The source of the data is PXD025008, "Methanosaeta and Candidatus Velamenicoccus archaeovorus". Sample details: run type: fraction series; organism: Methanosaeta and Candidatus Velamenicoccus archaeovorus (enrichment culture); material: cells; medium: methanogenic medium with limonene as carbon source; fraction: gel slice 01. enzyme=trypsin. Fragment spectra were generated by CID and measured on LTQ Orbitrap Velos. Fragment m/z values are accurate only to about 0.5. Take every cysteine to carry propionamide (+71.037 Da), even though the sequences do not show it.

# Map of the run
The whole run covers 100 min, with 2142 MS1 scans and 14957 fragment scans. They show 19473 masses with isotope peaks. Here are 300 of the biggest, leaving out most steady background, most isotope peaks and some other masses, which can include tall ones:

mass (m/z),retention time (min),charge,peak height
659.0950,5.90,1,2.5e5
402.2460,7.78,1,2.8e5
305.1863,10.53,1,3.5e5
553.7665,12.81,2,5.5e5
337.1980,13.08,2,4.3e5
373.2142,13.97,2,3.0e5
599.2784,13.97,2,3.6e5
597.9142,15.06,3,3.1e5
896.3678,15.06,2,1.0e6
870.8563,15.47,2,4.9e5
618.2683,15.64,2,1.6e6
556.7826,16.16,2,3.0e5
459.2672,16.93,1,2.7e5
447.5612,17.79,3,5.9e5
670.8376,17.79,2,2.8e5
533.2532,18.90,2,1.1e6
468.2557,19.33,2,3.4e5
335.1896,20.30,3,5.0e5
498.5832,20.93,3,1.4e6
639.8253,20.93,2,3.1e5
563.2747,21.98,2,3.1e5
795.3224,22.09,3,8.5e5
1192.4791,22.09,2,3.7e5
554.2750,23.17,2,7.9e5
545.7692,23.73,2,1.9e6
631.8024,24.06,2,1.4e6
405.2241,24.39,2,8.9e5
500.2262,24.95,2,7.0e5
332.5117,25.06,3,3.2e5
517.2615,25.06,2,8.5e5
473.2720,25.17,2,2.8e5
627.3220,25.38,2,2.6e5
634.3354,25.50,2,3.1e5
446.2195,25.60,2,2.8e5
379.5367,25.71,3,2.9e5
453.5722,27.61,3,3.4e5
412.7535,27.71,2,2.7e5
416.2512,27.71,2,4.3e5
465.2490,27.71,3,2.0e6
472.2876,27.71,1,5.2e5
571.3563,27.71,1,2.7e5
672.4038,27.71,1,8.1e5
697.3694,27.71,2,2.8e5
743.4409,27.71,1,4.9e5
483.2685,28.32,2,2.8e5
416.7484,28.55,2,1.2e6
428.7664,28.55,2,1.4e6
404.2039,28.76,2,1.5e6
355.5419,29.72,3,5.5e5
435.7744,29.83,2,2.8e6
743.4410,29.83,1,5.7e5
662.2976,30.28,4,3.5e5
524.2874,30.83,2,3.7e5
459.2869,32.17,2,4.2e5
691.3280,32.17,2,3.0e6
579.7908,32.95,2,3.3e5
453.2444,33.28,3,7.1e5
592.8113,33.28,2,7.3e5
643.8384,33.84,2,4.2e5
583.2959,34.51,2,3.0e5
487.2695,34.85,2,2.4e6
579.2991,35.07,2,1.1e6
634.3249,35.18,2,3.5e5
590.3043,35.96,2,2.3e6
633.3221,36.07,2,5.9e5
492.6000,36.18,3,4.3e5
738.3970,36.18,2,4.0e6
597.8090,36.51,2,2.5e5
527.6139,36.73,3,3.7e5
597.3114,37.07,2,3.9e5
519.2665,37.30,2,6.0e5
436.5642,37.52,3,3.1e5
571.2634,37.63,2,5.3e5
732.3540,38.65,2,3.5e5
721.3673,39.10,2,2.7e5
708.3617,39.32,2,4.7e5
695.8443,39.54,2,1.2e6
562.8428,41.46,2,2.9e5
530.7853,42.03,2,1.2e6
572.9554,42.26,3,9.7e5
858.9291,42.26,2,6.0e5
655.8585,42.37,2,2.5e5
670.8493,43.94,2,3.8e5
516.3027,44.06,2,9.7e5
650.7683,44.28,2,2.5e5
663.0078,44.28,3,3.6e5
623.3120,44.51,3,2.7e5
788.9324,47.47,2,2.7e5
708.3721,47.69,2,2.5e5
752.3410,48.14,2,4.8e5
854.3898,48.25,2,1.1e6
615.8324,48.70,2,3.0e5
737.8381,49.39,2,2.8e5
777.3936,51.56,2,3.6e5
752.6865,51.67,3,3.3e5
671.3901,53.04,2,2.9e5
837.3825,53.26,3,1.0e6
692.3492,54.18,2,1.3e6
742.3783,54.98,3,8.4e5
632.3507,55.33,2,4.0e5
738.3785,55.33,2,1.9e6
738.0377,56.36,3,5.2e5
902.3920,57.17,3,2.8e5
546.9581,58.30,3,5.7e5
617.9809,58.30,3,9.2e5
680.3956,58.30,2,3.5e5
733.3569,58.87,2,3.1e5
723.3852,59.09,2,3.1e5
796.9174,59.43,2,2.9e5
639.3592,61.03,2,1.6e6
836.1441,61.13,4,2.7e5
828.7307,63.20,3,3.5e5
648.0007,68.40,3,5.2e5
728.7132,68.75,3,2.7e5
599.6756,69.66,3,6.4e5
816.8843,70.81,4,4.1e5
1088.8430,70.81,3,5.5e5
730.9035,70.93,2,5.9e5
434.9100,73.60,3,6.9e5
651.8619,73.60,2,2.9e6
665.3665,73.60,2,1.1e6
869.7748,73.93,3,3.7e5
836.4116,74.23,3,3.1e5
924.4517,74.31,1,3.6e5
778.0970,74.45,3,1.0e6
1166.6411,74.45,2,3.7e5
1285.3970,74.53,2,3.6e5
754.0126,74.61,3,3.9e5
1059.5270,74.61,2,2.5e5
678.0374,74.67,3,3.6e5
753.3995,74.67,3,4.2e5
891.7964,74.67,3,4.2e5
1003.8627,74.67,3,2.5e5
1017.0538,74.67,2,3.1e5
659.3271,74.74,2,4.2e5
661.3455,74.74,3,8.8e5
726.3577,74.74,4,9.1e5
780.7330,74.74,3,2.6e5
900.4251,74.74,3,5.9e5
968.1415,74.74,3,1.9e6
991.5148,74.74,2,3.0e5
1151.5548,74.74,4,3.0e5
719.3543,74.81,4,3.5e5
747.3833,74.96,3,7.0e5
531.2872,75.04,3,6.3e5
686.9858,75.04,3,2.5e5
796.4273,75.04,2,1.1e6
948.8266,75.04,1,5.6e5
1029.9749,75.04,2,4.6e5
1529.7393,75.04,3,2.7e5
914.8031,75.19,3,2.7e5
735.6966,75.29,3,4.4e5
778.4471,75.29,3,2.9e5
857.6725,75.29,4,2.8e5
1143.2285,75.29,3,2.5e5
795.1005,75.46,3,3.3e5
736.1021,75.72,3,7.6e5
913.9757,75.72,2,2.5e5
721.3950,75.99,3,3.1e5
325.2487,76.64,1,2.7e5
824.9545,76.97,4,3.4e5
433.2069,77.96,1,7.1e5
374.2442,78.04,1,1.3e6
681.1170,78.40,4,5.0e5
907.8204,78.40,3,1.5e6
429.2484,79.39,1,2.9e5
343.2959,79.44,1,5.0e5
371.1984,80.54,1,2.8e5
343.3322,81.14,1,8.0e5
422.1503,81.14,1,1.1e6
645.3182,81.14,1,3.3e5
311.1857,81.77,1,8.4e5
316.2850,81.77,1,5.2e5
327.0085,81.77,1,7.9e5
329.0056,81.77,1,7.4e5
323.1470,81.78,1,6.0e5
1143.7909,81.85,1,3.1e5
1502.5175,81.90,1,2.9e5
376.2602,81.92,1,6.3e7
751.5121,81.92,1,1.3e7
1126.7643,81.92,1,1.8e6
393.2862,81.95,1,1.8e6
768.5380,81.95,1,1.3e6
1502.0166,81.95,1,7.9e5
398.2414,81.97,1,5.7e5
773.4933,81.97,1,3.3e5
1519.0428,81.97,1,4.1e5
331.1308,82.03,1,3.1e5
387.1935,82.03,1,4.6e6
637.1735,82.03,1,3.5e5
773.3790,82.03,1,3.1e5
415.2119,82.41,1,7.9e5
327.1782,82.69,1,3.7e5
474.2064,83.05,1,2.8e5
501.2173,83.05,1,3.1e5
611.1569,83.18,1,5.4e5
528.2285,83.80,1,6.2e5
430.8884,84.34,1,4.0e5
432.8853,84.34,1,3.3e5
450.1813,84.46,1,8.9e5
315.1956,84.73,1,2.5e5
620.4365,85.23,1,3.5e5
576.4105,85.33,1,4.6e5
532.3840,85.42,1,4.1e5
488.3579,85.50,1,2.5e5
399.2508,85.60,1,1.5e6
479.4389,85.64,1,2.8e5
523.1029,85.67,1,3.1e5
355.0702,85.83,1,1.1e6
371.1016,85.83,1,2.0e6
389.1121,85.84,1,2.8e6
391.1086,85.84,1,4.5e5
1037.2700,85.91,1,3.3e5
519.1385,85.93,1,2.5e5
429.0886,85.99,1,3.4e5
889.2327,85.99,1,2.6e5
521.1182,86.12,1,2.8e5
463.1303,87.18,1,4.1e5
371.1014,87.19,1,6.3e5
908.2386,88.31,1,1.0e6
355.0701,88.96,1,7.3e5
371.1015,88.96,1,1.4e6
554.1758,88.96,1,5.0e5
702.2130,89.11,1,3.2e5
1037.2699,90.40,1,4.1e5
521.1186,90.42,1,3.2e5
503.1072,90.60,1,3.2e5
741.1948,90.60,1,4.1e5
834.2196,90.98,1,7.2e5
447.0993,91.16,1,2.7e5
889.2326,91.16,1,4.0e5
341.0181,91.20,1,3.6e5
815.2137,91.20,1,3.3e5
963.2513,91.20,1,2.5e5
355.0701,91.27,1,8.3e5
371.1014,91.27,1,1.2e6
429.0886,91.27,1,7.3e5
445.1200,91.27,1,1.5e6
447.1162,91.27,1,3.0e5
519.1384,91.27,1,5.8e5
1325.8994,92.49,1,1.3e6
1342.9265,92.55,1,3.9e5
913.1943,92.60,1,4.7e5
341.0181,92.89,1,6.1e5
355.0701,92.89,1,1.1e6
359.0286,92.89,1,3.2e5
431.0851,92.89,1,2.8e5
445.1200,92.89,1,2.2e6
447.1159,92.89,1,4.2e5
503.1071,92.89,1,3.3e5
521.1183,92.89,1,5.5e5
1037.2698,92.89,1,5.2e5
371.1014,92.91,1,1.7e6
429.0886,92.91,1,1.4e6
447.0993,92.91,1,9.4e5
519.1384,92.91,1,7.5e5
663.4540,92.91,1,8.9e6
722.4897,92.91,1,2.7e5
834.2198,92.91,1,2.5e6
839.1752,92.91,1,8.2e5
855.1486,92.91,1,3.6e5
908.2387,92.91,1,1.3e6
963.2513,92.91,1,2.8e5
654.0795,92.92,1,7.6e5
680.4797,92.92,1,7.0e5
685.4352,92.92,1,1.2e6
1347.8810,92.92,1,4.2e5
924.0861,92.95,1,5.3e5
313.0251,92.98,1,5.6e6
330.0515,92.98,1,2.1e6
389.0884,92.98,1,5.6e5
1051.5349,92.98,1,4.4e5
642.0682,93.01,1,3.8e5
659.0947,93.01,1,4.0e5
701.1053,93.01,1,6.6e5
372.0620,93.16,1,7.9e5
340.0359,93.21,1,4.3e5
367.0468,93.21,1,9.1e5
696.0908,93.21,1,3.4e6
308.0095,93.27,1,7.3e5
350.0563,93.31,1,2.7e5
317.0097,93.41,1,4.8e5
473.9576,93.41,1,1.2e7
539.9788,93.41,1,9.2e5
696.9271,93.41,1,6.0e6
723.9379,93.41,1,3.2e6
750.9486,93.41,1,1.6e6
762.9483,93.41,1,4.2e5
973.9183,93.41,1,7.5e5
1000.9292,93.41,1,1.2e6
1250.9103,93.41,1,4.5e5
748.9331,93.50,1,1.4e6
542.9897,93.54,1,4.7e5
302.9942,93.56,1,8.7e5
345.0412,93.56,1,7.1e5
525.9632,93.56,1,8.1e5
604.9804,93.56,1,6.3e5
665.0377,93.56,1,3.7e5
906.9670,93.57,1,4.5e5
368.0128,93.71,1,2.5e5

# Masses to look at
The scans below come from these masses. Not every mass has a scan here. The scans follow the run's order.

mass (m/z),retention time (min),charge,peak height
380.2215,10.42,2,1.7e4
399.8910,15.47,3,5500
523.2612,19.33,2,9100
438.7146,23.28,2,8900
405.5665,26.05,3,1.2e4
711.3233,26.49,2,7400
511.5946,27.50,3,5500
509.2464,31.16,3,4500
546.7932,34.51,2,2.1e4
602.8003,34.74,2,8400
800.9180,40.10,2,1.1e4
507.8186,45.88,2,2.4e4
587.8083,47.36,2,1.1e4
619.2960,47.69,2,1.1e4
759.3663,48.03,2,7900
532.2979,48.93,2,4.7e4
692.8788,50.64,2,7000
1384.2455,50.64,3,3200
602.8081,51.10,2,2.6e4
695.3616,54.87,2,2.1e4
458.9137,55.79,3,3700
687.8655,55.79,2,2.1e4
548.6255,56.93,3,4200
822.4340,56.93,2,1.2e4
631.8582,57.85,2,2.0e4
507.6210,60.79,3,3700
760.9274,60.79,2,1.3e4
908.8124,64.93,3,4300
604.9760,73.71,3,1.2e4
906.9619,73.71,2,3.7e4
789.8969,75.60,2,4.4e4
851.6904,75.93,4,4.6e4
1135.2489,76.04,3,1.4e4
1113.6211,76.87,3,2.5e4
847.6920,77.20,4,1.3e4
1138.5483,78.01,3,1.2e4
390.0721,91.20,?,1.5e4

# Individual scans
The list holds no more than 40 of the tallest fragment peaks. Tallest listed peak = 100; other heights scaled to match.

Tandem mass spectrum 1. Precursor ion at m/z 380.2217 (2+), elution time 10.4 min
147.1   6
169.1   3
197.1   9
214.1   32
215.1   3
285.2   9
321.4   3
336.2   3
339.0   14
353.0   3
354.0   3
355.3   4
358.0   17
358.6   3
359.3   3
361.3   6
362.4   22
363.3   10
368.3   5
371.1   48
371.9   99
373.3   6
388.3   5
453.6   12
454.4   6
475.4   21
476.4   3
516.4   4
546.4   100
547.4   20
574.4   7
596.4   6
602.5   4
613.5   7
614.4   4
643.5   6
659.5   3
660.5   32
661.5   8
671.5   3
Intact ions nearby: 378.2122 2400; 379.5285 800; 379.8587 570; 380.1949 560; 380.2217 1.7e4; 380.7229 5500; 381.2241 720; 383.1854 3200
Annotated peaks: 147.1 (y1+ +K); 388.3 (y3+ +LQ); 475.4 (y4+ +S); 546.4 (y5+ +A); 660.5 (y6+ +N); 214.1 (b2+ +VN); 285.2 (b3+ +A); 613.5 (b6+ +SLQ); 643.5 (y6-NH3+); 197.1 (b2-NH3+); 355.3 (b4-NH3+); 596.4 (b6-NH3+); 371.1 (parent-H2O++); 476.4 (y4+ isotope); 547.4 (y5+ isotope); 661.5 (y6+ isotope)
Ranked matches:
1. VNASLQK: 99%

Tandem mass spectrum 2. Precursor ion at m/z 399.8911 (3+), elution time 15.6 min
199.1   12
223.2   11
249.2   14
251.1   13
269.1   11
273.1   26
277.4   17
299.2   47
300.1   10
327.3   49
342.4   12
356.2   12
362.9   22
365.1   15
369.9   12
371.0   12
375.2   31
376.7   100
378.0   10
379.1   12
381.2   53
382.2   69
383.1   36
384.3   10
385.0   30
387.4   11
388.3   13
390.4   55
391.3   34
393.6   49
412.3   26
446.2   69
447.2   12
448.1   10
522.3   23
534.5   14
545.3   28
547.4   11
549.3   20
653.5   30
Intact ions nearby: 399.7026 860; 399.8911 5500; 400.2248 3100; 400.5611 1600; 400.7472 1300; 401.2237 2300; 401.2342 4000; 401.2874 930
Annotated peaks: 375.2 (y3+ +AER); 446.2 (y4+ +A); 545.3 (y5+ +V); 273.1 (y5++); 653.5 (b6+); 327.3 (b6++); 376.7 (b7++ +V); 412.3 (b8++ +A); 447.2 (y4+ isotope)
Ranked matches:
1. KAPEQVVAAER: 98%

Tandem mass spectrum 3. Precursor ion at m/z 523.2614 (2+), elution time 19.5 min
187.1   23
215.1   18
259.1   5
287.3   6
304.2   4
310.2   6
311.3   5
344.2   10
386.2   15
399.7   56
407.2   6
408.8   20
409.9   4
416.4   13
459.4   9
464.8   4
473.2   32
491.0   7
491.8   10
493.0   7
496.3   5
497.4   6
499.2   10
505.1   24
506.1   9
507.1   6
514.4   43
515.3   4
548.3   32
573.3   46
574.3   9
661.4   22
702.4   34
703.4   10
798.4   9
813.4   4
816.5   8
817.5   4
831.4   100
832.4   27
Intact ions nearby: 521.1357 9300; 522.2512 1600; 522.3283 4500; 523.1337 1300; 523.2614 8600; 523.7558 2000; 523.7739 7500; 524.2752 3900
Annotated peaks: 304.2 (y2+ +ER); 573.3 (y5+ +PTA); 702.4 (y6+ +E); 831.4 (y7+ +E); 416.4 (y7++); 215.1 (b2+ +TL); 344.2 (b3+ +E); 473.2 (b4+ +E); 813.4 (y7-H2O+); 407.2 (y7-H2O++); 187.1 (a2+); 514.4 (parent-H2O++); 574.3 (y5+ isotope); 703.4 (y6+ isotope); 832.4 (y7+ isotope)
Ranked matches:
1. TLEEPTAER: 99%

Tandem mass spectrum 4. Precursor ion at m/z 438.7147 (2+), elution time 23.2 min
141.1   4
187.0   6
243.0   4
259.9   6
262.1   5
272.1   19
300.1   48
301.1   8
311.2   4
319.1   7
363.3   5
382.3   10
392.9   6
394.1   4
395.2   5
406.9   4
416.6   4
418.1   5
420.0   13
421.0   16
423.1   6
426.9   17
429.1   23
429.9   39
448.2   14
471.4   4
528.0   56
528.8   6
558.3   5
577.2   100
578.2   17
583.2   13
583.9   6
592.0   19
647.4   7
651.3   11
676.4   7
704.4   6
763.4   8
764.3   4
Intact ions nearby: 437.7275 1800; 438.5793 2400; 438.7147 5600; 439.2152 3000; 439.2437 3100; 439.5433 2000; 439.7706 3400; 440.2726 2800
Annotated peaks: 262.1 (y2+ +SR); 319.1 (y3+ +G); 448.2 (y4+ +E); 577.2 (y5+ +E); 763.4 (y6+ +W); 382.3 (y6++); 300.1 (b2+ +LW); 429.1 (b3+ +E); 558.3 (b4+ +E); 272.1 (a2+); 429.9 (parent-H2O++); 578.2 (y5+ isotope); 764.3 (y6+ isotope)
Ranked matches:
1. LWEEGSR: 99%

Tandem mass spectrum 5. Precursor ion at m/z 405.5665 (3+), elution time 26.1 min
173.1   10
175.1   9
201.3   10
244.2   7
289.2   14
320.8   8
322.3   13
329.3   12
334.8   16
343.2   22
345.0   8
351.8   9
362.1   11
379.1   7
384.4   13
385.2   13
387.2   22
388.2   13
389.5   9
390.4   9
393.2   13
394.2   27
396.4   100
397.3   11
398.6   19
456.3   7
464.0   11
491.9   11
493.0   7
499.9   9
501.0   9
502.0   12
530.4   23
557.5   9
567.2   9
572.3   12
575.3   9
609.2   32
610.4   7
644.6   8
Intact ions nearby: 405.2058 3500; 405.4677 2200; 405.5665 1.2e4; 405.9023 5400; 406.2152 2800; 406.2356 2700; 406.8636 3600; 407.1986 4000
Annotated peaks: 175.1 (y1+ +R); 289.2 (y2+ +N); 530.4 (y4+ +QI); 322.3 (y5++ +L); 379.1 (y6++ +N); 557.5 (y9++ +KDI); 345.0 (b3+ +TKD); 173.1 (b3++); 572.3 (b5+ +IN); 343.2 (b6++ +L); 464.0 (b8++ +QI); 385.2 (y3-NH3+)
Ranked matches:
1. TKDINLQINR: 99%

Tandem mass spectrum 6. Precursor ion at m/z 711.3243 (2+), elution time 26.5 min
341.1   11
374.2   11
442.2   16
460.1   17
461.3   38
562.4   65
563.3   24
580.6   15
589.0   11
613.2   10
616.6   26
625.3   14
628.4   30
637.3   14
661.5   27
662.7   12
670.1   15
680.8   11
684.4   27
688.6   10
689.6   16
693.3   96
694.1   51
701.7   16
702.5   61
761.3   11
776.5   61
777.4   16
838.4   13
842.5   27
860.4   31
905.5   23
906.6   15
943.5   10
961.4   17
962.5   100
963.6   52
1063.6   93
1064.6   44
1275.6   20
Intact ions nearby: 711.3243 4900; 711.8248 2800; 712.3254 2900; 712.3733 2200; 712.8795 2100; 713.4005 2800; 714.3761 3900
Annotated peaks: 374.2 (y3+ +NIK); 461.3 (y4+ +S); 562.4 (y5+ +T); 661.5 (y6+ +V); 776.5 (y7+ +D); 905.5 (y8+ +E); 962.5 (y9+ +G); 1063.6 (y10+ +T); 625.3 (y12++ +GE); 460.1 (b5+); 761.3 (b8+ +GED); 860.4 (b9+ +V); 961.4 (b10+ +T); 1275.6 (b13+ +SNI); 341.1 (b4-H2O+); 442.2 (b5-H2O+); 943.5 (b10-H2O+); 702.5 (parent-H2O++); 563.3 (y5+ isotope); 662.7 (y6+ isotope); 777.4 (y7+ isotope); 906.6 (y8+ isotope); 963.6 (y9+ isotope); 1064.6 (y10+ isotope)
Ranked matches:
1. GDGETGEDVTSNIK: 99%

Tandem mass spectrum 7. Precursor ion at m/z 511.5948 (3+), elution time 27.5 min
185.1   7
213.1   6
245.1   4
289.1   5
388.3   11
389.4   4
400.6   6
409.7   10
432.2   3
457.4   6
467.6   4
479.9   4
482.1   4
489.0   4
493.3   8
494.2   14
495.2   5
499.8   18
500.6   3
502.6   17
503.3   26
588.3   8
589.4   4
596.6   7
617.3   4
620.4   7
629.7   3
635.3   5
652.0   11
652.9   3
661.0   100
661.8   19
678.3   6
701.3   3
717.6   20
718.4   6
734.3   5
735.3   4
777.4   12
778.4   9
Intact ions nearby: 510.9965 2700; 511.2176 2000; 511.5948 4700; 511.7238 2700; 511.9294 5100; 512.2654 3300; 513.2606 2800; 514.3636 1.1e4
Annotated peaks: 620.4 (y5+); 432.2 (y7++ +KD); 596.6 (y10++ +EQA); 661.0 (y11++ +E); 717.6 (y12++ +L); 213.1 (b2+ +VL); 457.4 (b8++); 652.0 (y11-H2O++); 185.1 (a2+)
Ranked matches:
1. VLEEQAKDPSNFR: 99%

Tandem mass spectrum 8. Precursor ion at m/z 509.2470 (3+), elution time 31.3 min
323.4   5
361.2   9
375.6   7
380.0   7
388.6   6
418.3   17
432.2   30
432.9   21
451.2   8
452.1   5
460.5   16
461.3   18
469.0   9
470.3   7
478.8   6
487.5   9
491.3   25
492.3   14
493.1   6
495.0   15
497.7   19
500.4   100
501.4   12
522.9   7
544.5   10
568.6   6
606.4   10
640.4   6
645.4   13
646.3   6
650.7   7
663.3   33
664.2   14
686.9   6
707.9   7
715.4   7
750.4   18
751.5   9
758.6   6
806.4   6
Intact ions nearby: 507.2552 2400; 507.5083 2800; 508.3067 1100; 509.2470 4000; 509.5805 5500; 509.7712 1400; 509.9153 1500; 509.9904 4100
Annotated peaks: 491.3 (y4+); 606.4 (y5+ +D); 663.3 (y6+ +G); 470.3 (y8++ +YI); 750.4 (b6+); 375.6 (b6++); 432.2 (b7++ +I); 664.2 (y6+ isotope); 751.5 (b6+ isotope)
Ranked matches:
1. MRPAMYIGDTTNR: 99%

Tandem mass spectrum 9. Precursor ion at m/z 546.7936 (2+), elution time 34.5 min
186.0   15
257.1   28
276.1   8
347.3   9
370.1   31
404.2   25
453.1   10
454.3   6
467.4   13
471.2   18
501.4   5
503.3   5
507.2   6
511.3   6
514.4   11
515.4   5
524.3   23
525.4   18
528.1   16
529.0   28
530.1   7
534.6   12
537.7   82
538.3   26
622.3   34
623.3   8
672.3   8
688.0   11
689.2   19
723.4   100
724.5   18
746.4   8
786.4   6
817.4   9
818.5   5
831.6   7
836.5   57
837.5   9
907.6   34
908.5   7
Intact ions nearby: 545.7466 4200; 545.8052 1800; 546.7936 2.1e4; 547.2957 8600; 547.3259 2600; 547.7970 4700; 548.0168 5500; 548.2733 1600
Annotated peaks: 276.1 (y2+ +TR); 347.3 (y3+ +A); 404.2 (y4+ +G); 622.3 (y6+ +AF); 723.4 (y7+ +T); 836.5 (y8+ +L); 907.6 (y9+ +A); 186.0 (b2+ +NA); 257.1 (b3+ +A); 370.1 (b4+ +L); 471.2 (b5+ +T); 689.2 (b7+ +AF); 746.4 (b8+ +G); 817.4 (b9+ +A); 453.1 (b5-H2O+); 524.3 (b6-H2O+); 672.3 (b7-NH3+); 537.7 (parent-H2O++); 623.3 (y6+ isotope); 724.5 (y7+ isotope); 837.5 (y8+ isotope); 908.5 (y9+ isotope)
Ranked matches:
1. NAALTAFGATR: 99%

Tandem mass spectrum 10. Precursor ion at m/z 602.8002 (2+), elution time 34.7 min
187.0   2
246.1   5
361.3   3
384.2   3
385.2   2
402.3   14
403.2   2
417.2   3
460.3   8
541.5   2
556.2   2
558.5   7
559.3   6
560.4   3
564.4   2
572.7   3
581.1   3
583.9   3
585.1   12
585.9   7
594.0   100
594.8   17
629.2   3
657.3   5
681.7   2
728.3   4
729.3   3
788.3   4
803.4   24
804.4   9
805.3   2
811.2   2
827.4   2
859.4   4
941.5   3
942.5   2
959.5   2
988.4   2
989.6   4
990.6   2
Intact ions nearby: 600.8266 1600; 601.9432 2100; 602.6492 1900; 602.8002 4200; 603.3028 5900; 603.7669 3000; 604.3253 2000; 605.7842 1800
Annotated peaks: 246.1 (y2+ +AR); 361.3 (y3+ +D); 460.3 (y4+ +V); 803.4 (y7+ +PFV); 989.6 (y9+ +GE); 402.3 (b4+); 959.5 (b9+); 384.2 (b4-H2O+); 629.2 (b6-NH3+); 728.3 (b7-NH3+); 827.4 (b8-NH3+); 941.5 (b9-H2O+); 594.0 (parent-H2O++); 403.2 (b4+ isotope); 729.3 (b7-NH3+ isotope); 804.4 (y7+ isotope); 990.6 (y9+ isotope)
Ranked matches:
1. QSGEPFVVDAR: 99%

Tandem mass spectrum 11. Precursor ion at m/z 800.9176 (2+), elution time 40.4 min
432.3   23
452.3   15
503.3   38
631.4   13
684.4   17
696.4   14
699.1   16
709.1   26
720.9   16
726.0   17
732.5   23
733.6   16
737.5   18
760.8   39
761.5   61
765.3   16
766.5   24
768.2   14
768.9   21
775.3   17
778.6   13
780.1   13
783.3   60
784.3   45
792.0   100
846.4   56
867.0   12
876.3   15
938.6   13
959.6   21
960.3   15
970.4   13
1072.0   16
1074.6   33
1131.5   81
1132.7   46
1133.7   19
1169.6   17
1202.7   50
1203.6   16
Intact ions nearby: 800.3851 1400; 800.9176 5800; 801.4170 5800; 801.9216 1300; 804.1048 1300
Annotated peaks: 432.3 (y4+); 503.3 (y5+ +A); 631.4 (y6+ +Q); 732.5 (y7+ +T); 846.4 (y8+ +N); 959.6 (y9+ +L); 1074.6 (y10+ +D); 1131.5 (y11+ +G); 1202.7 (y12+ +A); 709.1 (y14++ +TI); 1169.6 (b12+); 737.5 (b8-H2O+); 792.0 (parent-H2O++); 1203.6 (y12+ isotope)
Ranked matches:
1. IATIAGDLNTQAGEAR: 99%

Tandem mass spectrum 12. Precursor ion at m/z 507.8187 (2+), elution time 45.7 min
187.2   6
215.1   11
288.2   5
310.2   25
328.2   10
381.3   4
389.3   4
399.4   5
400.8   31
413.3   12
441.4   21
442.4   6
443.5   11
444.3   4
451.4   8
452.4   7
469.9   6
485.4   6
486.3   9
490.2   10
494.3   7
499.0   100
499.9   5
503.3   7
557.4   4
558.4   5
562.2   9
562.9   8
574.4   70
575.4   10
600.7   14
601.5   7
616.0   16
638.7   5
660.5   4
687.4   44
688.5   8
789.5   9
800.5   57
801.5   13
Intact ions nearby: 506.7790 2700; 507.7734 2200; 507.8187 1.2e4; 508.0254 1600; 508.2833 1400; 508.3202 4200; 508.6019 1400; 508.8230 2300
Annotated peaks: 288.2 (y2+ +LR); 389.3 (y3+ +T); 503.3 (y4+ +N); 574.4 (y5+ +A); 687.4 (y6+ +L); 800.5 (y7+ +L); 400.8 (y7++); 451.4 (y8++ +T); 215.1 (b2+ +LT); 328.2 (b3+ +L); 441.4 (b4+ +L); 485.4 (y4-H2O+); 486.3 (y4-NH3+); 557.4 (y5-NH3+); 310.2 (b3-H2O+); 494.3 (b5-H2O+); 187.2 (a2+); 499.0 (parent-H2O++); 442.4 (b4+ isotope); 575.4 (y5+ isotope); 688.5 (y6+ isotope); 801.5 (y7+ isotope)
Ranked matches:
1. LTLLANTLR: 99%

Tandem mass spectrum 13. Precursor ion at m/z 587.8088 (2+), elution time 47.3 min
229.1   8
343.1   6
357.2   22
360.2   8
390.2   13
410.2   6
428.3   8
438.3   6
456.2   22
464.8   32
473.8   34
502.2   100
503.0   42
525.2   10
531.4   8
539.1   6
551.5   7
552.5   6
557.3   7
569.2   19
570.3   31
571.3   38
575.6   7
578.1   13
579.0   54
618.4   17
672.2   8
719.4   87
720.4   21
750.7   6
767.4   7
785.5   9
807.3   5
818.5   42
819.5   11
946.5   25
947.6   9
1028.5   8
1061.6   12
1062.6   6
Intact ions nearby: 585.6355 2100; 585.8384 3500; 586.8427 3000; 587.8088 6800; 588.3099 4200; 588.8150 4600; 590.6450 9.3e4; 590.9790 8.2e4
Annotated peaks: 390.2 (y3+ +GWK); 618.4 (y5+ +DL); 719.4 (y6+ +T); 360.2 (y6++); 818.5 (y7+ +V); 410.2 (y7++); 946.5 (y8+ +Q); 473.8 (y8++); 1061.6 (y9+ +D); 531.4 (y9++); 229.1 (b2+ +ID); 357.2 (b3+ +Q); 456.2 (b4+ +V); 557.3 (b5+ +T); 672.2 (b6+ +D); 785.5 (b7+ +L); 1028.5 (b9+ +GW); 464.8 (y8-H2O++); 438.3 (b4-H2O+); 767.4 (b7-H2O+); 428.3 (a4+); 579.0 (parent-H2O++); 720.4 (y6+ isotope); 819.5 (y7+ isotope); 947.6 (y8+ isotope); 1062.6 (y9+ isotope)
Ranked matches:
1. IDQVTDLGWK: 99%

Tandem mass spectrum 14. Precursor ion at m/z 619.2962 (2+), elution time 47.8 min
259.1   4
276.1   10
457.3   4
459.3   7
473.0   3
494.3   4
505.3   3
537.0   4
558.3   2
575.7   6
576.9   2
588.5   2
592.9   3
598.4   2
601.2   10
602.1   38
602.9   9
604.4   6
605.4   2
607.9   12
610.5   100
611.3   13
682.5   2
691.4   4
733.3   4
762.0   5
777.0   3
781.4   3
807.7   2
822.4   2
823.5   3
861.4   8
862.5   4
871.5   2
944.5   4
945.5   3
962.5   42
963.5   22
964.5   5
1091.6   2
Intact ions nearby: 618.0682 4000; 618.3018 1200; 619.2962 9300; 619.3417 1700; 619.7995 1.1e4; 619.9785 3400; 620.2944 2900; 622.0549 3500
Annotated peaks: 457.3 (y3+ +YFK); 604.4 (y4+ +F); 861.4 (y6+ +QE); 962.5 (y7+ +T); 276.1 (b2+ +FQ); 505.3 (b4+ +TQ); 781.4 (b6+ +EF); 1091.6 (b8+ +YF); 259.1 (b2-NH3+); 610.5 (parent-H2O++); 605.4 (y4+ isotope); 862.5 (y6+ isotope); 963.5 (y7+ isotope)
Ranked matches:
1. FQTQEFYFK: 99%

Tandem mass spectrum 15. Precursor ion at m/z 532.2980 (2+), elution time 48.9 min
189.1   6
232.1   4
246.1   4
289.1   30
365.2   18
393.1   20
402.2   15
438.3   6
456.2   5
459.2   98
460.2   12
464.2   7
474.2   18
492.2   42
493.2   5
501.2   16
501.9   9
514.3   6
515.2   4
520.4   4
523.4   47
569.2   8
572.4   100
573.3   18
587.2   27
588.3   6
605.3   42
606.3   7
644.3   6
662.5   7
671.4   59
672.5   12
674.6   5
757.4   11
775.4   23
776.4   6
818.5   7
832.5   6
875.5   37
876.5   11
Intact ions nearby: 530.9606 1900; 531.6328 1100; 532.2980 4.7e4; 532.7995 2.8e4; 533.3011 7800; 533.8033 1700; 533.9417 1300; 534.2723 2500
Annotated peaks: 232.1 (y2+ +GR); 289.1 (y3+ +G); 402.2 (y4+ +L); 459.2 (y5+ +G); 572.4 (y6+ +L); 671.4 (y7+ +V); 818.5 (y8+ +F); 875.5 (y9+ +G); 438.3 (y9++); 189.1 (b2+ +TS); 246.1 (b3+ +G); 393.1 (b4+ +F); 492.2 (b5+ +V); 605.3 (b6+ +L); 662.5 (b7+ +G); 775.4 (b8+ +L); 832.5 (b9+ +G); 474.2 (b5-H2O+); 587.2 (b6-H2O+); 644.3 (b7-H2O+); 757.4 (b8-H2O+); 365.2 (a4+); 464.2 (a5+); 523.4 (parent-H2O++); 460.2 (y5+ isotope); 493.2 (b5+ isotope); 573.3 (y6+ isotope); 588.3 (b6-H2O+ isotope); 606.3 (b6+ isotope); 672.5 (y7+ isotope); 776.4 (b8+ isotope); 876.5 (y9+ isotope)
Ranked matches:
1. TSGFVLGLGGR: 99%

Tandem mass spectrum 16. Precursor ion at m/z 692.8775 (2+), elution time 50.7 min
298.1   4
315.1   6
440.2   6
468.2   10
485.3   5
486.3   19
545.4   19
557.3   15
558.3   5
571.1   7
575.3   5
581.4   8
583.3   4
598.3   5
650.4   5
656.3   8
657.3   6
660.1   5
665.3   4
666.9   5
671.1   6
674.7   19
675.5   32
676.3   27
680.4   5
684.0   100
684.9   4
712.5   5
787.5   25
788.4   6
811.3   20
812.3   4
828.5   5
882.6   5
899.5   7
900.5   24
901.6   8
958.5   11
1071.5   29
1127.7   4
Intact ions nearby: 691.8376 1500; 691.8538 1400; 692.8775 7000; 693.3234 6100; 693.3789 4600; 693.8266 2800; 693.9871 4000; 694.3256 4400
Annotated peaks: 486.3 (y4+); 557.3 (y5+ +A); 656.3 (y6+ +V); 787.5 (y7+ +M); 900.5 (y8+ +I); 1127.7 (y10+ +NI); 485.3 (b4+); 598.3 (b5+ +I); 828.5 (b7+ +MV); 899.5 (b8+ +A); 468.2 (b4-NH3+); 581.4 (b5-NH3+); 712.5 (b6-NH3+); 811.3 (b7-NH3+); 684.0 (parent-H2O++); 558.3 (y5+ isotope); 788.4 (y7+ isotope); 812.3 (b7-NH3+ isotope); 901.6 (y8+ isotope)
Ranked matches:
1. QENIIMVAPLEK: 99%

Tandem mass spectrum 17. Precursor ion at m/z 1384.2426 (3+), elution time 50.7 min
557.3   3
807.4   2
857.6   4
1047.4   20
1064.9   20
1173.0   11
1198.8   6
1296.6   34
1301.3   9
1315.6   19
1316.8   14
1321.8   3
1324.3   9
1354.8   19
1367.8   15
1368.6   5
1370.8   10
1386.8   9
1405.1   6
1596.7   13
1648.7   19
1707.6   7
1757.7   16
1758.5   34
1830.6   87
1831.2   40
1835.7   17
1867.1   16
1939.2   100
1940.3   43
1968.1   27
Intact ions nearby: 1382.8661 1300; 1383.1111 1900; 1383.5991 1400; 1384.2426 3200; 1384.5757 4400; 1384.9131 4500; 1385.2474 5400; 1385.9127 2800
Annotated peaks: nothing assigned
Ranked matches: unknown

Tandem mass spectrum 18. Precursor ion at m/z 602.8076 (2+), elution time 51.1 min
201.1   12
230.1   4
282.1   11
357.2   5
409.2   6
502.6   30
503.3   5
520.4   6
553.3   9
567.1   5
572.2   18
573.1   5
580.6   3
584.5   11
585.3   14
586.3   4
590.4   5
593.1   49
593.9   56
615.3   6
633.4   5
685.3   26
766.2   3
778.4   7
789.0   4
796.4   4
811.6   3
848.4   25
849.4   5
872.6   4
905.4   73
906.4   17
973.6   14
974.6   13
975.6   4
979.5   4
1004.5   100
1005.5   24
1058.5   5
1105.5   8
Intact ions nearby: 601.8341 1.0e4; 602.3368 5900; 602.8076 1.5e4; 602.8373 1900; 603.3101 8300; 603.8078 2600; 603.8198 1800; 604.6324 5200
Annotated peaks: 409.2 (y3+ +MMK); 572.2 (y4+ +Y); 685.3 (y5+ +I); 848.4 (y6+ +Y); 905.4 (y7+ +G); 1004.5 (y8+ +V); 502.6 (y8++); 1105.5 (y9+ +T); 553.3 (y9++); 201.1 (b2+ +VT); 357.2 (b4+ +VG); 520.4 (b5+ +Y); 633.4 (b6+ +I); 796.4 (b7+ +Y); 1058.5 (b9+ +MM); 282.1 (b3-H2O+); 615.3 (b6-H2O+); 778.4 (b7-H2O+); 593.9 (parent-H2O++); 573.1 (y4+ isotope); 849.4 (y6+ isotope); 906.4 (y7+ isotope); 1005.5 (y8+ isotope)
Ranked matches:
1. VTVGYIYMMK: 99%

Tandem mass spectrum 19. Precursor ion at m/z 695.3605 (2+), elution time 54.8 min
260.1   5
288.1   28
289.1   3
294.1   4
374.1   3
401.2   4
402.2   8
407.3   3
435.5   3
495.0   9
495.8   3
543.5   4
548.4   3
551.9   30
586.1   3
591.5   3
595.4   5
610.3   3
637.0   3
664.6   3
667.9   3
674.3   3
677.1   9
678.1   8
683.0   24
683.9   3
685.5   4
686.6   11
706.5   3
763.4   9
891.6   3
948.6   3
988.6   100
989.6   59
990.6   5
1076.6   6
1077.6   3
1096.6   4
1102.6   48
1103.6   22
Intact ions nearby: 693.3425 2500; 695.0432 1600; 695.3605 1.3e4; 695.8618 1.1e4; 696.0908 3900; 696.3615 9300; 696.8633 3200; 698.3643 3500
Annotated peaks: 294.1 (y2+ +FK); 407.3 (y3+ +I); 591.5 (y5+ +AL); 706.5 (y6+ +D); 763.4 (y7+ +G); 891.6 (y8+ +Q); 988.6 (y9+ +P); 495.0 (y9++); 1102.6 (y10+ +N); 551.9 (y10++); 288.1 (b2+ +TW); 402.2 (b3+ +N); 1096.6 (b10+); 610.3 (b5-NH3+); 260.1 (a2+); 374.1 (a3+); 686.6 (parent-H2O++); 989.6 (y9+ isotope); 1103.6 (y10+ isotope)
Ranked matches:
1. TWNPQGDALIFK: 99%

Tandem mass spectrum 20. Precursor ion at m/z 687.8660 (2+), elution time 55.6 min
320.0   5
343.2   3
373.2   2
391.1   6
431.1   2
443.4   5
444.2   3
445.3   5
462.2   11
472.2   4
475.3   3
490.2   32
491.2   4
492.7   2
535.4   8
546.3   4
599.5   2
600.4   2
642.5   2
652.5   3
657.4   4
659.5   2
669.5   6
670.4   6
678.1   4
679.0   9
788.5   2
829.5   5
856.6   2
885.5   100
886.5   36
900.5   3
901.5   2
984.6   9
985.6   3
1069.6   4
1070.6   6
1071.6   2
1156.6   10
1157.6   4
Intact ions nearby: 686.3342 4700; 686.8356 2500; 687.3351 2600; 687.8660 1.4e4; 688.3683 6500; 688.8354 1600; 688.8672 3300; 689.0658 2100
Annotated peaks: 475.3 (y4+); 546.3 (y5+ +A); 659.5 (y6+ +I); 788.5 (y7+ +E); 885.5 (y8+ +P); 443.4 (y8++); 984.6 (y9+ +V); 492.7 (y9++); 1156.6 (y11+ +GD); 391.1 (b4+); 490.2 (b5+ +V); 829.5 (b8+ +PEI); 900.5 (b9+ +A); 343.2 (y3-H2O+); 373.2 (b4-H2O+); 472.2 (b5-H2O+); 462.2 (a5+); 679.0 (parent-H2O++); 491.2 (b5+ isotope); 886.5 (y8+ isotope); 985.6 (y9+ isotope); 1157.6 (y11+ isotope)
Ranked matches:
1. AFGDVPEIANTLK: 99%

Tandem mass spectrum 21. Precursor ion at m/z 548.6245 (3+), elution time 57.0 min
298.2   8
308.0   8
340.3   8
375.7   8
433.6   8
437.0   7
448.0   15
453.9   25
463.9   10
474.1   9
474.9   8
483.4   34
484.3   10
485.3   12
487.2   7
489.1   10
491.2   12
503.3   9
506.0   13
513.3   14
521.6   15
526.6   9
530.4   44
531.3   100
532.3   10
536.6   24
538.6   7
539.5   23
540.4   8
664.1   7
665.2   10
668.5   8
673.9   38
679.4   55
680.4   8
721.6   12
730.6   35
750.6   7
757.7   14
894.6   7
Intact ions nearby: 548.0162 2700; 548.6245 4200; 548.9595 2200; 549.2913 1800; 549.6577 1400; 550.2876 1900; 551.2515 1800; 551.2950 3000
Annotated peaks: 679.4 (y6+); 340.3 (y6++); 750.6 (y7+ +A); 375.7 (y7++); 673.9 (y13++); 730.6 (y14++ +L); 298.2 (b3+ +AIL); 894.6 (b9+); 448.0 (b9++); 483.4 (b10++ +A); 680.4 (y6+ isotope)
Ranked matches:
1. AILPDPSSLAPNYTGK: 90%

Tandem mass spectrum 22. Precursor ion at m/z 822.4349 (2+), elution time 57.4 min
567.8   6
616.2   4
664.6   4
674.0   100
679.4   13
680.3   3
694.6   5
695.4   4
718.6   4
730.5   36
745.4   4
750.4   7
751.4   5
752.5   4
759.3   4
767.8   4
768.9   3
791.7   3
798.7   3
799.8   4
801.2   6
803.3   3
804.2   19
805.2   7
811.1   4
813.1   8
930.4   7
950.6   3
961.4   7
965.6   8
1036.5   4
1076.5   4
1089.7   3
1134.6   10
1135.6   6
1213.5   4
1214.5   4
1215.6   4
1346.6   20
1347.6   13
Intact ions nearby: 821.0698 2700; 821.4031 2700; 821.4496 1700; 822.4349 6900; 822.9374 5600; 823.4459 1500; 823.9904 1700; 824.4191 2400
Same neutral mass as scan 21, in a different charge state and at about the same time. Recurring here: that scan's y6+, y7+, y13++ and y14++.
Annotated peaks: 679.4 (y6+); 750.4 (y7+ +A); 950.6 (y9+ +SL); 1134.6 (y11+ +PS); 567.8 (y11++); 1346.6 (y13+ +PD); 674.0 (y13++); 730.5 (y14++ +L); 965.6 (b10+); 680.3 (y6+ isotope); 1135.6 (y11+ isotope); 1347.6 (y13+ isotope)
Ranked matches:
1. AILPDPSSLAPNYTGK: 90%

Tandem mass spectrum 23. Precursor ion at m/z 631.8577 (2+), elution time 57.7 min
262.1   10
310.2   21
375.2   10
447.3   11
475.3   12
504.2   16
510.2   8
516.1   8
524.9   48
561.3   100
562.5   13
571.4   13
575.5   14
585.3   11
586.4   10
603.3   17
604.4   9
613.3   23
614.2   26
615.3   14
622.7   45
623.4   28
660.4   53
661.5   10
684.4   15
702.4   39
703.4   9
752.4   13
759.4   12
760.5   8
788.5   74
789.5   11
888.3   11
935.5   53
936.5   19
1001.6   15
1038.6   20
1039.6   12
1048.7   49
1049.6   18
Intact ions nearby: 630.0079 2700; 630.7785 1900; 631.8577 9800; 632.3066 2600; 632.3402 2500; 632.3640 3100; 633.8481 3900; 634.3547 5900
Annotated peaks: 262.1 (y2+ +SR); 375.2 (y3+ +I); 504.2 (y4+ +E); 561.3 (y5+ +G); 660.4 (y6+ +V); 788.5 (y7+ +Q); 935.5 (y8+ +F); 1048.7 (y9+ +L); 524.9 (y9++); 475.3 (b4+); 603.3 (b5+ +Q); 702.4 (b6+ +V); 759.4 (b7+ +G); 1001.6 (b9+ +EI); 310.2 (b3-H2O+); 684.4 (b6-H2O+); 447.3 (a4+); 622.7 (parent-H2O++); 562.5 (y5+ isotope); 661.5 (y6+ isotope); 703.4 (b6+ isotope); 789.5 (y7+ isotope); 936.5 (y8+ isotope); 1049.6 (y9+ isotope)
Ranked matches:
1. ITLFQVGEISR: 99%

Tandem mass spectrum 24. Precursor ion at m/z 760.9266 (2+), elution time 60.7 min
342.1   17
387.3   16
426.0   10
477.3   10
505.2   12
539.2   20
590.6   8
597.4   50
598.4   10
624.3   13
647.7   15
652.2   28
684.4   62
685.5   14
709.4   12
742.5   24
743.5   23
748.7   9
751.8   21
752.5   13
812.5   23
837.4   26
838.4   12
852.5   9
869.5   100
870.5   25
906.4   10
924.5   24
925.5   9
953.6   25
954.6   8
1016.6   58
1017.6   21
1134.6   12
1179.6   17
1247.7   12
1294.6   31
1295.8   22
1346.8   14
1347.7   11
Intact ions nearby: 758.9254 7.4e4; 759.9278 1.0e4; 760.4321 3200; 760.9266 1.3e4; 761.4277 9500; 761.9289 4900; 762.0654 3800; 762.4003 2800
Annotated peaks: 387.3 (y3+ +IVR); 597.4 (y5+ +PI); 684.4 (y6+ +S); 812.5 (y7+ +Q); 869.5 (y8+ +G); 1016.6 (y9+ +F); 1179.6 (y10+ +Y); 590.6 (y10++); 1294.6 (y11+ +D); 647.7 (y11++); 342.1 (b3+ +IID); 505.2 (b4+ +Y); 652.2 (b5+ +F); 709.4 (b6+ +G); 837.4 (b7+ +Q); 924.5 (b8+ +S); 1134.6 (b10+ +PI); 1247.7 (b11+ +I); 1346.8 (b12+ +V); 852.5 (y8-NH3+); 906.4 (b8-H2O+); 477.3 (a4+); 624.3 (a5+); 751.8 (parent-H2O++); 598.4 (y5+ isotope); 685.5 (y6+ isotope); 838.4 (b7+ isotope); 870.5 (y8+ isotope); 925.5 (b8+ isotope); 1017.6 (y9+ isotope); 1295.8 (y11+ isotope); 1347.7 (b12+ isotope)
Ranked matches:
1. IIDYFGQSPIIVR: 99%

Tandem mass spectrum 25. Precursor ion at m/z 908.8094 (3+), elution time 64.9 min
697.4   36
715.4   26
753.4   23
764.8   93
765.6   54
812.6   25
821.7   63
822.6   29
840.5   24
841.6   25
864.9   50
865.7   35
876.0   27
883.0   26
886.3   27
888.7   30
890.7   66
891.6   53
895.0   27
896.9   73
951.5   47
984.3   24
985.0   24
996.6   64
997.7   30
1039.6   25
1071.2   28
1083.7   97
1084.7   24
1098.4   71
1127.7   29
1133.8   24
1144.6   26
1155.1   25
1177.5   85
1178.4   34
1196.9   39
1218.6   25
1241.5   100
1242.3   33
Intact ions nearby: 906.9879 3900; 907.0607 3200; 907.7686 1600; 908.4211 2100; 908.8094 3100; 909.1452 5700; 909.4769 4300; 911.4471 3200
Annotated peaks: 697.4 (y6+); 812.6 (y7+ +D); 996.6 (y9+ +SP); 1083.7 (y10+ +S); 1196.9 (y11+ +I); 840.5 (y15++); 1098.4 (y20++); 1155.1 (y21++ +I); 1218.6 (y22++ +Q); 715.4 (b12++); 764.8 (b13++ +V); 821.7 (b14++ +I); 864.9 (b15++ +S); 1071.2 (b19++); 1127.7 (b20++ +L); 1177.5 (b21++ +V); 1241.5 (b22++ +Q); 997.7 (y9+ isotope); 1084.7 (y10+ isotope)
Ranked matches:
1. CNQIESEAVRLDVISSPDILVQPK: 99%

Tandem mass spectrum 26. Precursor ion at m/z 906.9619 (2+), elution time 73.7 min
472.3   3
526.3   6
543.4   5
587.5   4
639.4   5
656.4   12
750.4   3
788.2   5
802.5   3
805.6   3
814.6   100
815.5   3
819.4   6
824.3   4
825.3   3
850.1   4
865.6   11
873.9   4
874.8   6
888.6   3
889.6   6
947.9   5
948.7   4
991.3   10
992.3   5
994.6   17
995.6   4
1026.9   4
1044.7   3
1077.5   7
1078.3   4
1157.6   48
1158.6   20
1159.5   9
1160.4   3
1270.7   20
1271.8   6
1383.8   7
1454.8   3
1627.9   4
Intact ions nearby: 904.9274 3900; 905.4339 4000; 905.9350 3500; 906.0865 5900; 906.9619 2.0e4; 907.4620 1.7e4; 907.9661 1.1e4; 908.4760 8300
Annotated peaks: 472.3 (y4+); 587.5 (y5+ +D); 750.4 (y6+ +Y); 865.6 (y7+ +D); 994.6 (y8+ +E); 1157.6 (y9+ +Y); 1270.7 (y10+ +I); 1383.8 (y11+ +L); 1627.9 (y13+ +PF); 814.6 (y13++); 850.1 (y14++ +A); 543.4 (b5+); 656.4 (b6+ +I); 819.4 (b7+ +Y); 1454.8 (b12+); 805.6 (y13-H2O++); 526.3 (b5-NH3+); 639.4 (b6-NH3+); 802.5 (b7-NH3+); 995.6 (y8+ isotope); 1158.6 (y9+ isotope); 1271.8 (y10+ isotope)
Ranked matches:
1. NAPFLIYEDYDLALR: 99%

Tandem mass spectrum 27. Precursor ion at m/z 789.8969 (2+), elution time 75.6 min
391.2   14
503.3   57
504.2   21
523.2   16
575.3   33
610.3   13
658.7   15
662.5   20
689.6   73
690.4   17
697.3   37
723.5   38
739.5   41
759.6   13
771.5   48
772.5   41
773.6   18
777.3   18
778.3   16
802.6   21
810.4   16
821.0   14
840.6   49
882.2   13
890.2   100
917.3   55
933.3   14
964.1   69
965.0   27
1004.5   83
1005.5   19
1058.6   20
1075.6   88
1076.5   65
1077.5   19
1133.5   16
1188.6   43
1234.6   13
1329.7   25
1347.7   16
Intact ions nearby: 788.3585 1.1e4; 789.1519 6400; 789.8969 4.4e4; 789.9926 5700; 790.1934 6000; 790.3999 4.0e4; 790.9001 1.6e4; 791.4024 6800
Annotated peaks: nothing assigned
Ranked matches: unidentified

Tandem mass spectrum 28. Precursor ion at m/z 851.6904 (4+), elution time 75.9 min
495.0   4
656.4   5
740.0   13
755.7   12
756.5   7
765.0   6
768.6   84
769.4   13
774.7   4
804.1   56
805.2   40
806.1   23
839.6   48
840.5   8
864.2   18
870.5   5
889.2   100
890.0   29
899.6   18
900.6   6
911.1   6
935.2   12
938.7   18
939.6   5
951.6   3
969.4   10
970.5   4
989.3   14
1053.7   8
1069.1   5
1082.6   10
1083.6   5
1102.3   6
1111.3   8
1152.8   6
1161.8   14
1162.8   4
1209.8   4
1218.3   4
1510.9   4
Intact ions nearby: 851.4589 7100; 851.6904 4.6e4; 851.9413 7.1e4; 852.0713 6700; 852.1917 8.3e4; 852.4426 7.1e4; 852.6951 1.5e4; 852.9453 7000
Annotated peaks: 495.0 (y9++); 740.0 (y13++); 768.6 (y14++ +G); 804.1 (y15++ +A); 839.6 (y16++ +A); 889.2 (y17++ +V); 938.7 (y18++ +V); 989.3 (y19++ +T); 1053.7 (y20++ +E); 1111.3 (y21++ +D); 1161.8 (y22++ +T); 1218.3 (y23++ +I); 656.4 (b6+); 870.5 (b8+ +VD); 969.4 (b9+ +V); 1082.6 (b10+ +I); 864.2 (b16++); 899.6 (b17++ +A); 935.2 (b18++ +A); 951.6 (b9-H2O+); 1510.9 (b14-H2O+); 1083.6 (b10+ isotope)
Ranked matches:
1. VTLDNIVDVITDETVVAAGEM[Oxidation]ITAEKAEALEK: 99%

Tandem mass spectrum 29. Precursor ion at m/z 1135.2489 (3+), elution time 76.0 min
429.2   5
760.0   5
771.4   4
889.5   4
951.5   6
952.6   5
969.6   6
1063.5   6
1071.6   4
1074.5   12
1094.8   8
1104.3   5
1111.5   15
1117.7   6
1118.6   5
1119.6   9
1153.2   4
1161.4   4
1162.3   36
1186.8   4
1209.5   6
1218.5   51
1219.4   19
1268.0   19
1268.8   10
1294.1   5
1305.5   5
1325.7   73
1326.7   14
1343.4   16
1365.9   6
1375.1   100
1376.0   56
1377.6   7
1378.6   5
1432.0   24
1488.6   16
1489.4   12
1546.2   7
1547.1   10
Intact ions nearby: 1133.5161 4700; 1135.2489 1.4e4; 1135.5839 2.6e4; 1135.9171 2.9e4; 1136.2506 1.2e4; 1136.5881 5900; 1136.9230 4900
The same neutral mass as scan 28, at another charge and at about the same time. The peaks in common include that scan's b9+, y21++, y22++ and y23++.
Annotated peaks: 1111.5 (y21++); 1161.4 (y22++ +T); 1218.5 (y23++ +I); 1268.0 (y24++ +V); 1375.1 (y26++ +VD); 1488.6 (y28++ +NI); 1546.2 (y29++ +D); 429.2 (b4+); 969.6 (b9+); 771.4 (y7-NH3+); 1071.6 (y10-H2O+); 1365.9 (y26-H2O++); 951.5 (b9-H2O+)
Ranked matches:
1. VTLDNIVDVITDETVVAAGEM[Oxidation]ITAEKAEALEK: 60%
2. anything else: 40%

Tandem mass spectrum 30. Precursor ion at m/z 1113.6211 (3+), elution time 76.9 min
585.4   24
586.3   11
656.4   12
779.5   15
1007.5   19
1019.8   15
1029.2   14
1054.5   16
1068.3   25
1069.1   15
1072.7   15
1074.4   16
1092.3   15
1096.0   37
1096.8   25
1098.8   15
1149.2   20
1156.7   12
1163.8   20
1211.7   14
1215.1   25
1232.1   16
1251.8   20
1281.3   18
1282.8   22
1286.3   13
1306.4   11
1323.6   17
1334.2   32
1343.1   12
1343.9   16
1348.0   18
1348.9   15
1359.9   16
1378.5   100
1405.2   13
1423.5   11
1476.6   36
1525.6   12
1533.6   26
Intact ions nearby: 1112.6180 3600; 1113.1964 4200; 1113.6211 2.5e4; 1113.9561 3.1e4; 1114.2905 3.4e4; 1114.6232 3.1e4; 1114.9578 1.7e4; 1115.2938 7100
Annotated peaks: nothing assigned
Ranked matches: no confident match

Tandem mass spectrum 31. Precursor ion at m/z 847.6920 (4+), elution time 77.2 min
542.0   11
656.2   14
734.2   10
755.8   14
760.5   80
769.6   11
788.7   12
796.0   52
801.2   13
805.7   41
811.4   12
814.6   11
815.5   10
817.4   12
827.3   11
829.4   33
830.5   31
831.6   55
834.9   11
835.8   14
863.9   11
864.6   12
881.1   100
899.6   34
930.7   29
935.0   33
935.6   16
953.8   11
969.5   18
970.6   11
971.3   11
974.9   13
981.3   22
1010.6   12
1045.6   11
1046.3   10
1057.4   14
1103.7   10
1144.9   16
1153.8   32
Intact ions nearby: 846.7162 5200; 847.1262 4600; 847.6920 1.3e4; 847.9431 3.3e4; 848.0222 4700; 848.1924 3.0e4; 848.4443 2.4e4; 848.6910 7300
Relative to scan 28, this peptide measures about 15.99 Da lighter. Recurring here: that scan's b9+, b17++ and b18++. Moved by the same mass, divided by the ion's charge: that scan's y14++ to 760.5, y15++ to 796.0, y16++ to 831.6, y17++ to 881.1, y18++ to 930.7.
Annotated peaks: 788.7 (y7+); 760.5 (y14++); 796.0 (y15++ +A); 831.6 (y16++ +A); 881.1 (y17++ +V); 930.7 (y18++ +V); 981.3 (y19++ +T); 1045.6 (y20++ +E); 1153.8 (y22++ +TD); 769.6 (y22+++); 969.5 (b9+); 899.6 (b17++); 935.0 (b18++ +A); 970.6 (b9+ isotope)
Ranked matches:
1. VTLDNIVDVITDETVVAAGEMITAEKAEALEK: 90%

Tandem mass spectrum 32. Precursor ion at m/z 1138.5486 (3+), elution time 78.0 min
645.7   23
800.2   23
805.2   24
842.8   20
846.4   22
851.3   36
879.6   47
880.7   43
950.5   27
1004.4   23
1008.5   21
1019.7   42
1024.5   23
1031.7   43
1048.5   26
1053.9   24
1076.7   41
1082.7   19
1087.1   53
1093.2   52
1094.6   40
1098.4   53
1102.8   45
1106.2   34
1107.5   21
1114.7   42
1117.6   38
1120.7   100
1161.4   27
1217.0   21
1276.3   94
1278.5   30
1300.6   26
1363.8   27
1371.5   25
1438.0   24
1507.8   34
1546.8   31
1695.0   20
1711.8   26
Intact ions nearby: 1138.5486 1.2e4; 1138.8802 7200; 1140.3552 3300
Annotated peaks: nothing assigned
Ranked matches: no peptide assigned

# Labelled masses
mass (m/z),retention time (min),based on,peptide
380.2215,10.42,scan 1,VNASLQK
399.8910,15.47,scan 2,KAPEQVVAAER
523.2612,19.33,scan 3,TLEEPTAER
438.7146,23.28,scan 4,LWEEGSR
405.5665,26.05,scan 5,TKDINLQINR
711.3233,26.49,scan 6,GDGETGEDVTSNIK
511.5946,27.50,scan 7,VLEEQAKDPSNFR
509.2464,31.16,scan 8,MRPAMYIGDTTNR
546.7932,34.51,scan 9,NAALTAFGATR
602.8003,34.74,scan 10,QSGEPFVVDAR
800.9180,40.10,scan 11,IATIAGDLNTQAGEAR
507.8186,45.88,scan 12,LTLLANTLR
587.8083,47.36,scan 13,IDQVTDLGWK
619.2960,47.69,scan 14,FQTQEFYFK
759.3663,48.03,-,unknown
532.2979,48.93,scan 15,TSGFVLGLGGR
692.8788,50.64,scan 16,QENIIMVAPLEK
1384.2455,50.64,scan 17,unknown
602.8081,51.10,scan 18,VTVGYIYMMK
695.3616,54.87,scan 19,TWNPQGDALIFK
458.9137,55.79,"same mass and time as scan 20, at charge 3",AFGDVPEIANTLK
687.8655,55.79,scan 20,AFGDVPEIANTLK
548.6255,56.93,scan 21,AILPDPSSLAPNYTGK
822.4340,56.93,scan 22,AILPDPSSLAPNYTGK
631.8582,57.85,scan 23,ITLFQVGEISR
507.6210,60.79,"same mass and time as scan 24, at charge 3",IIDYFGQSPIIVR
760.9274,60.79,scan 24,IIDYFGQSPIIVR
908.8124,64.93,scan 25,CNQIESEAVRLDVISSPDILVQPK
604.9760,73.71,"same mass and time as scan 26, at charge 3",NAPFLIYEDYDLALR
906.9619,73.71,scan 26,NAPFLIYEDYDLALR
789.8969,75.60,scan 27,unknown
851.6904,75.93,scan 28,VTLDNIVDVITDETVVAAGEM[Oxidation]ITAEKAEALEK
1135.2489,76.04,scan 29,VTLDNIVDVITDETVVAAGEM[Oxidation]ITAEKAEALEK (uncertain)
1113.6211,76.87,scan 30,unknown
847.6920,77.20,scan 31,VTLDNIVDVITDETVVAAGEMITAEKAEALEK
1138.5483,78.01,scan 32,unknown
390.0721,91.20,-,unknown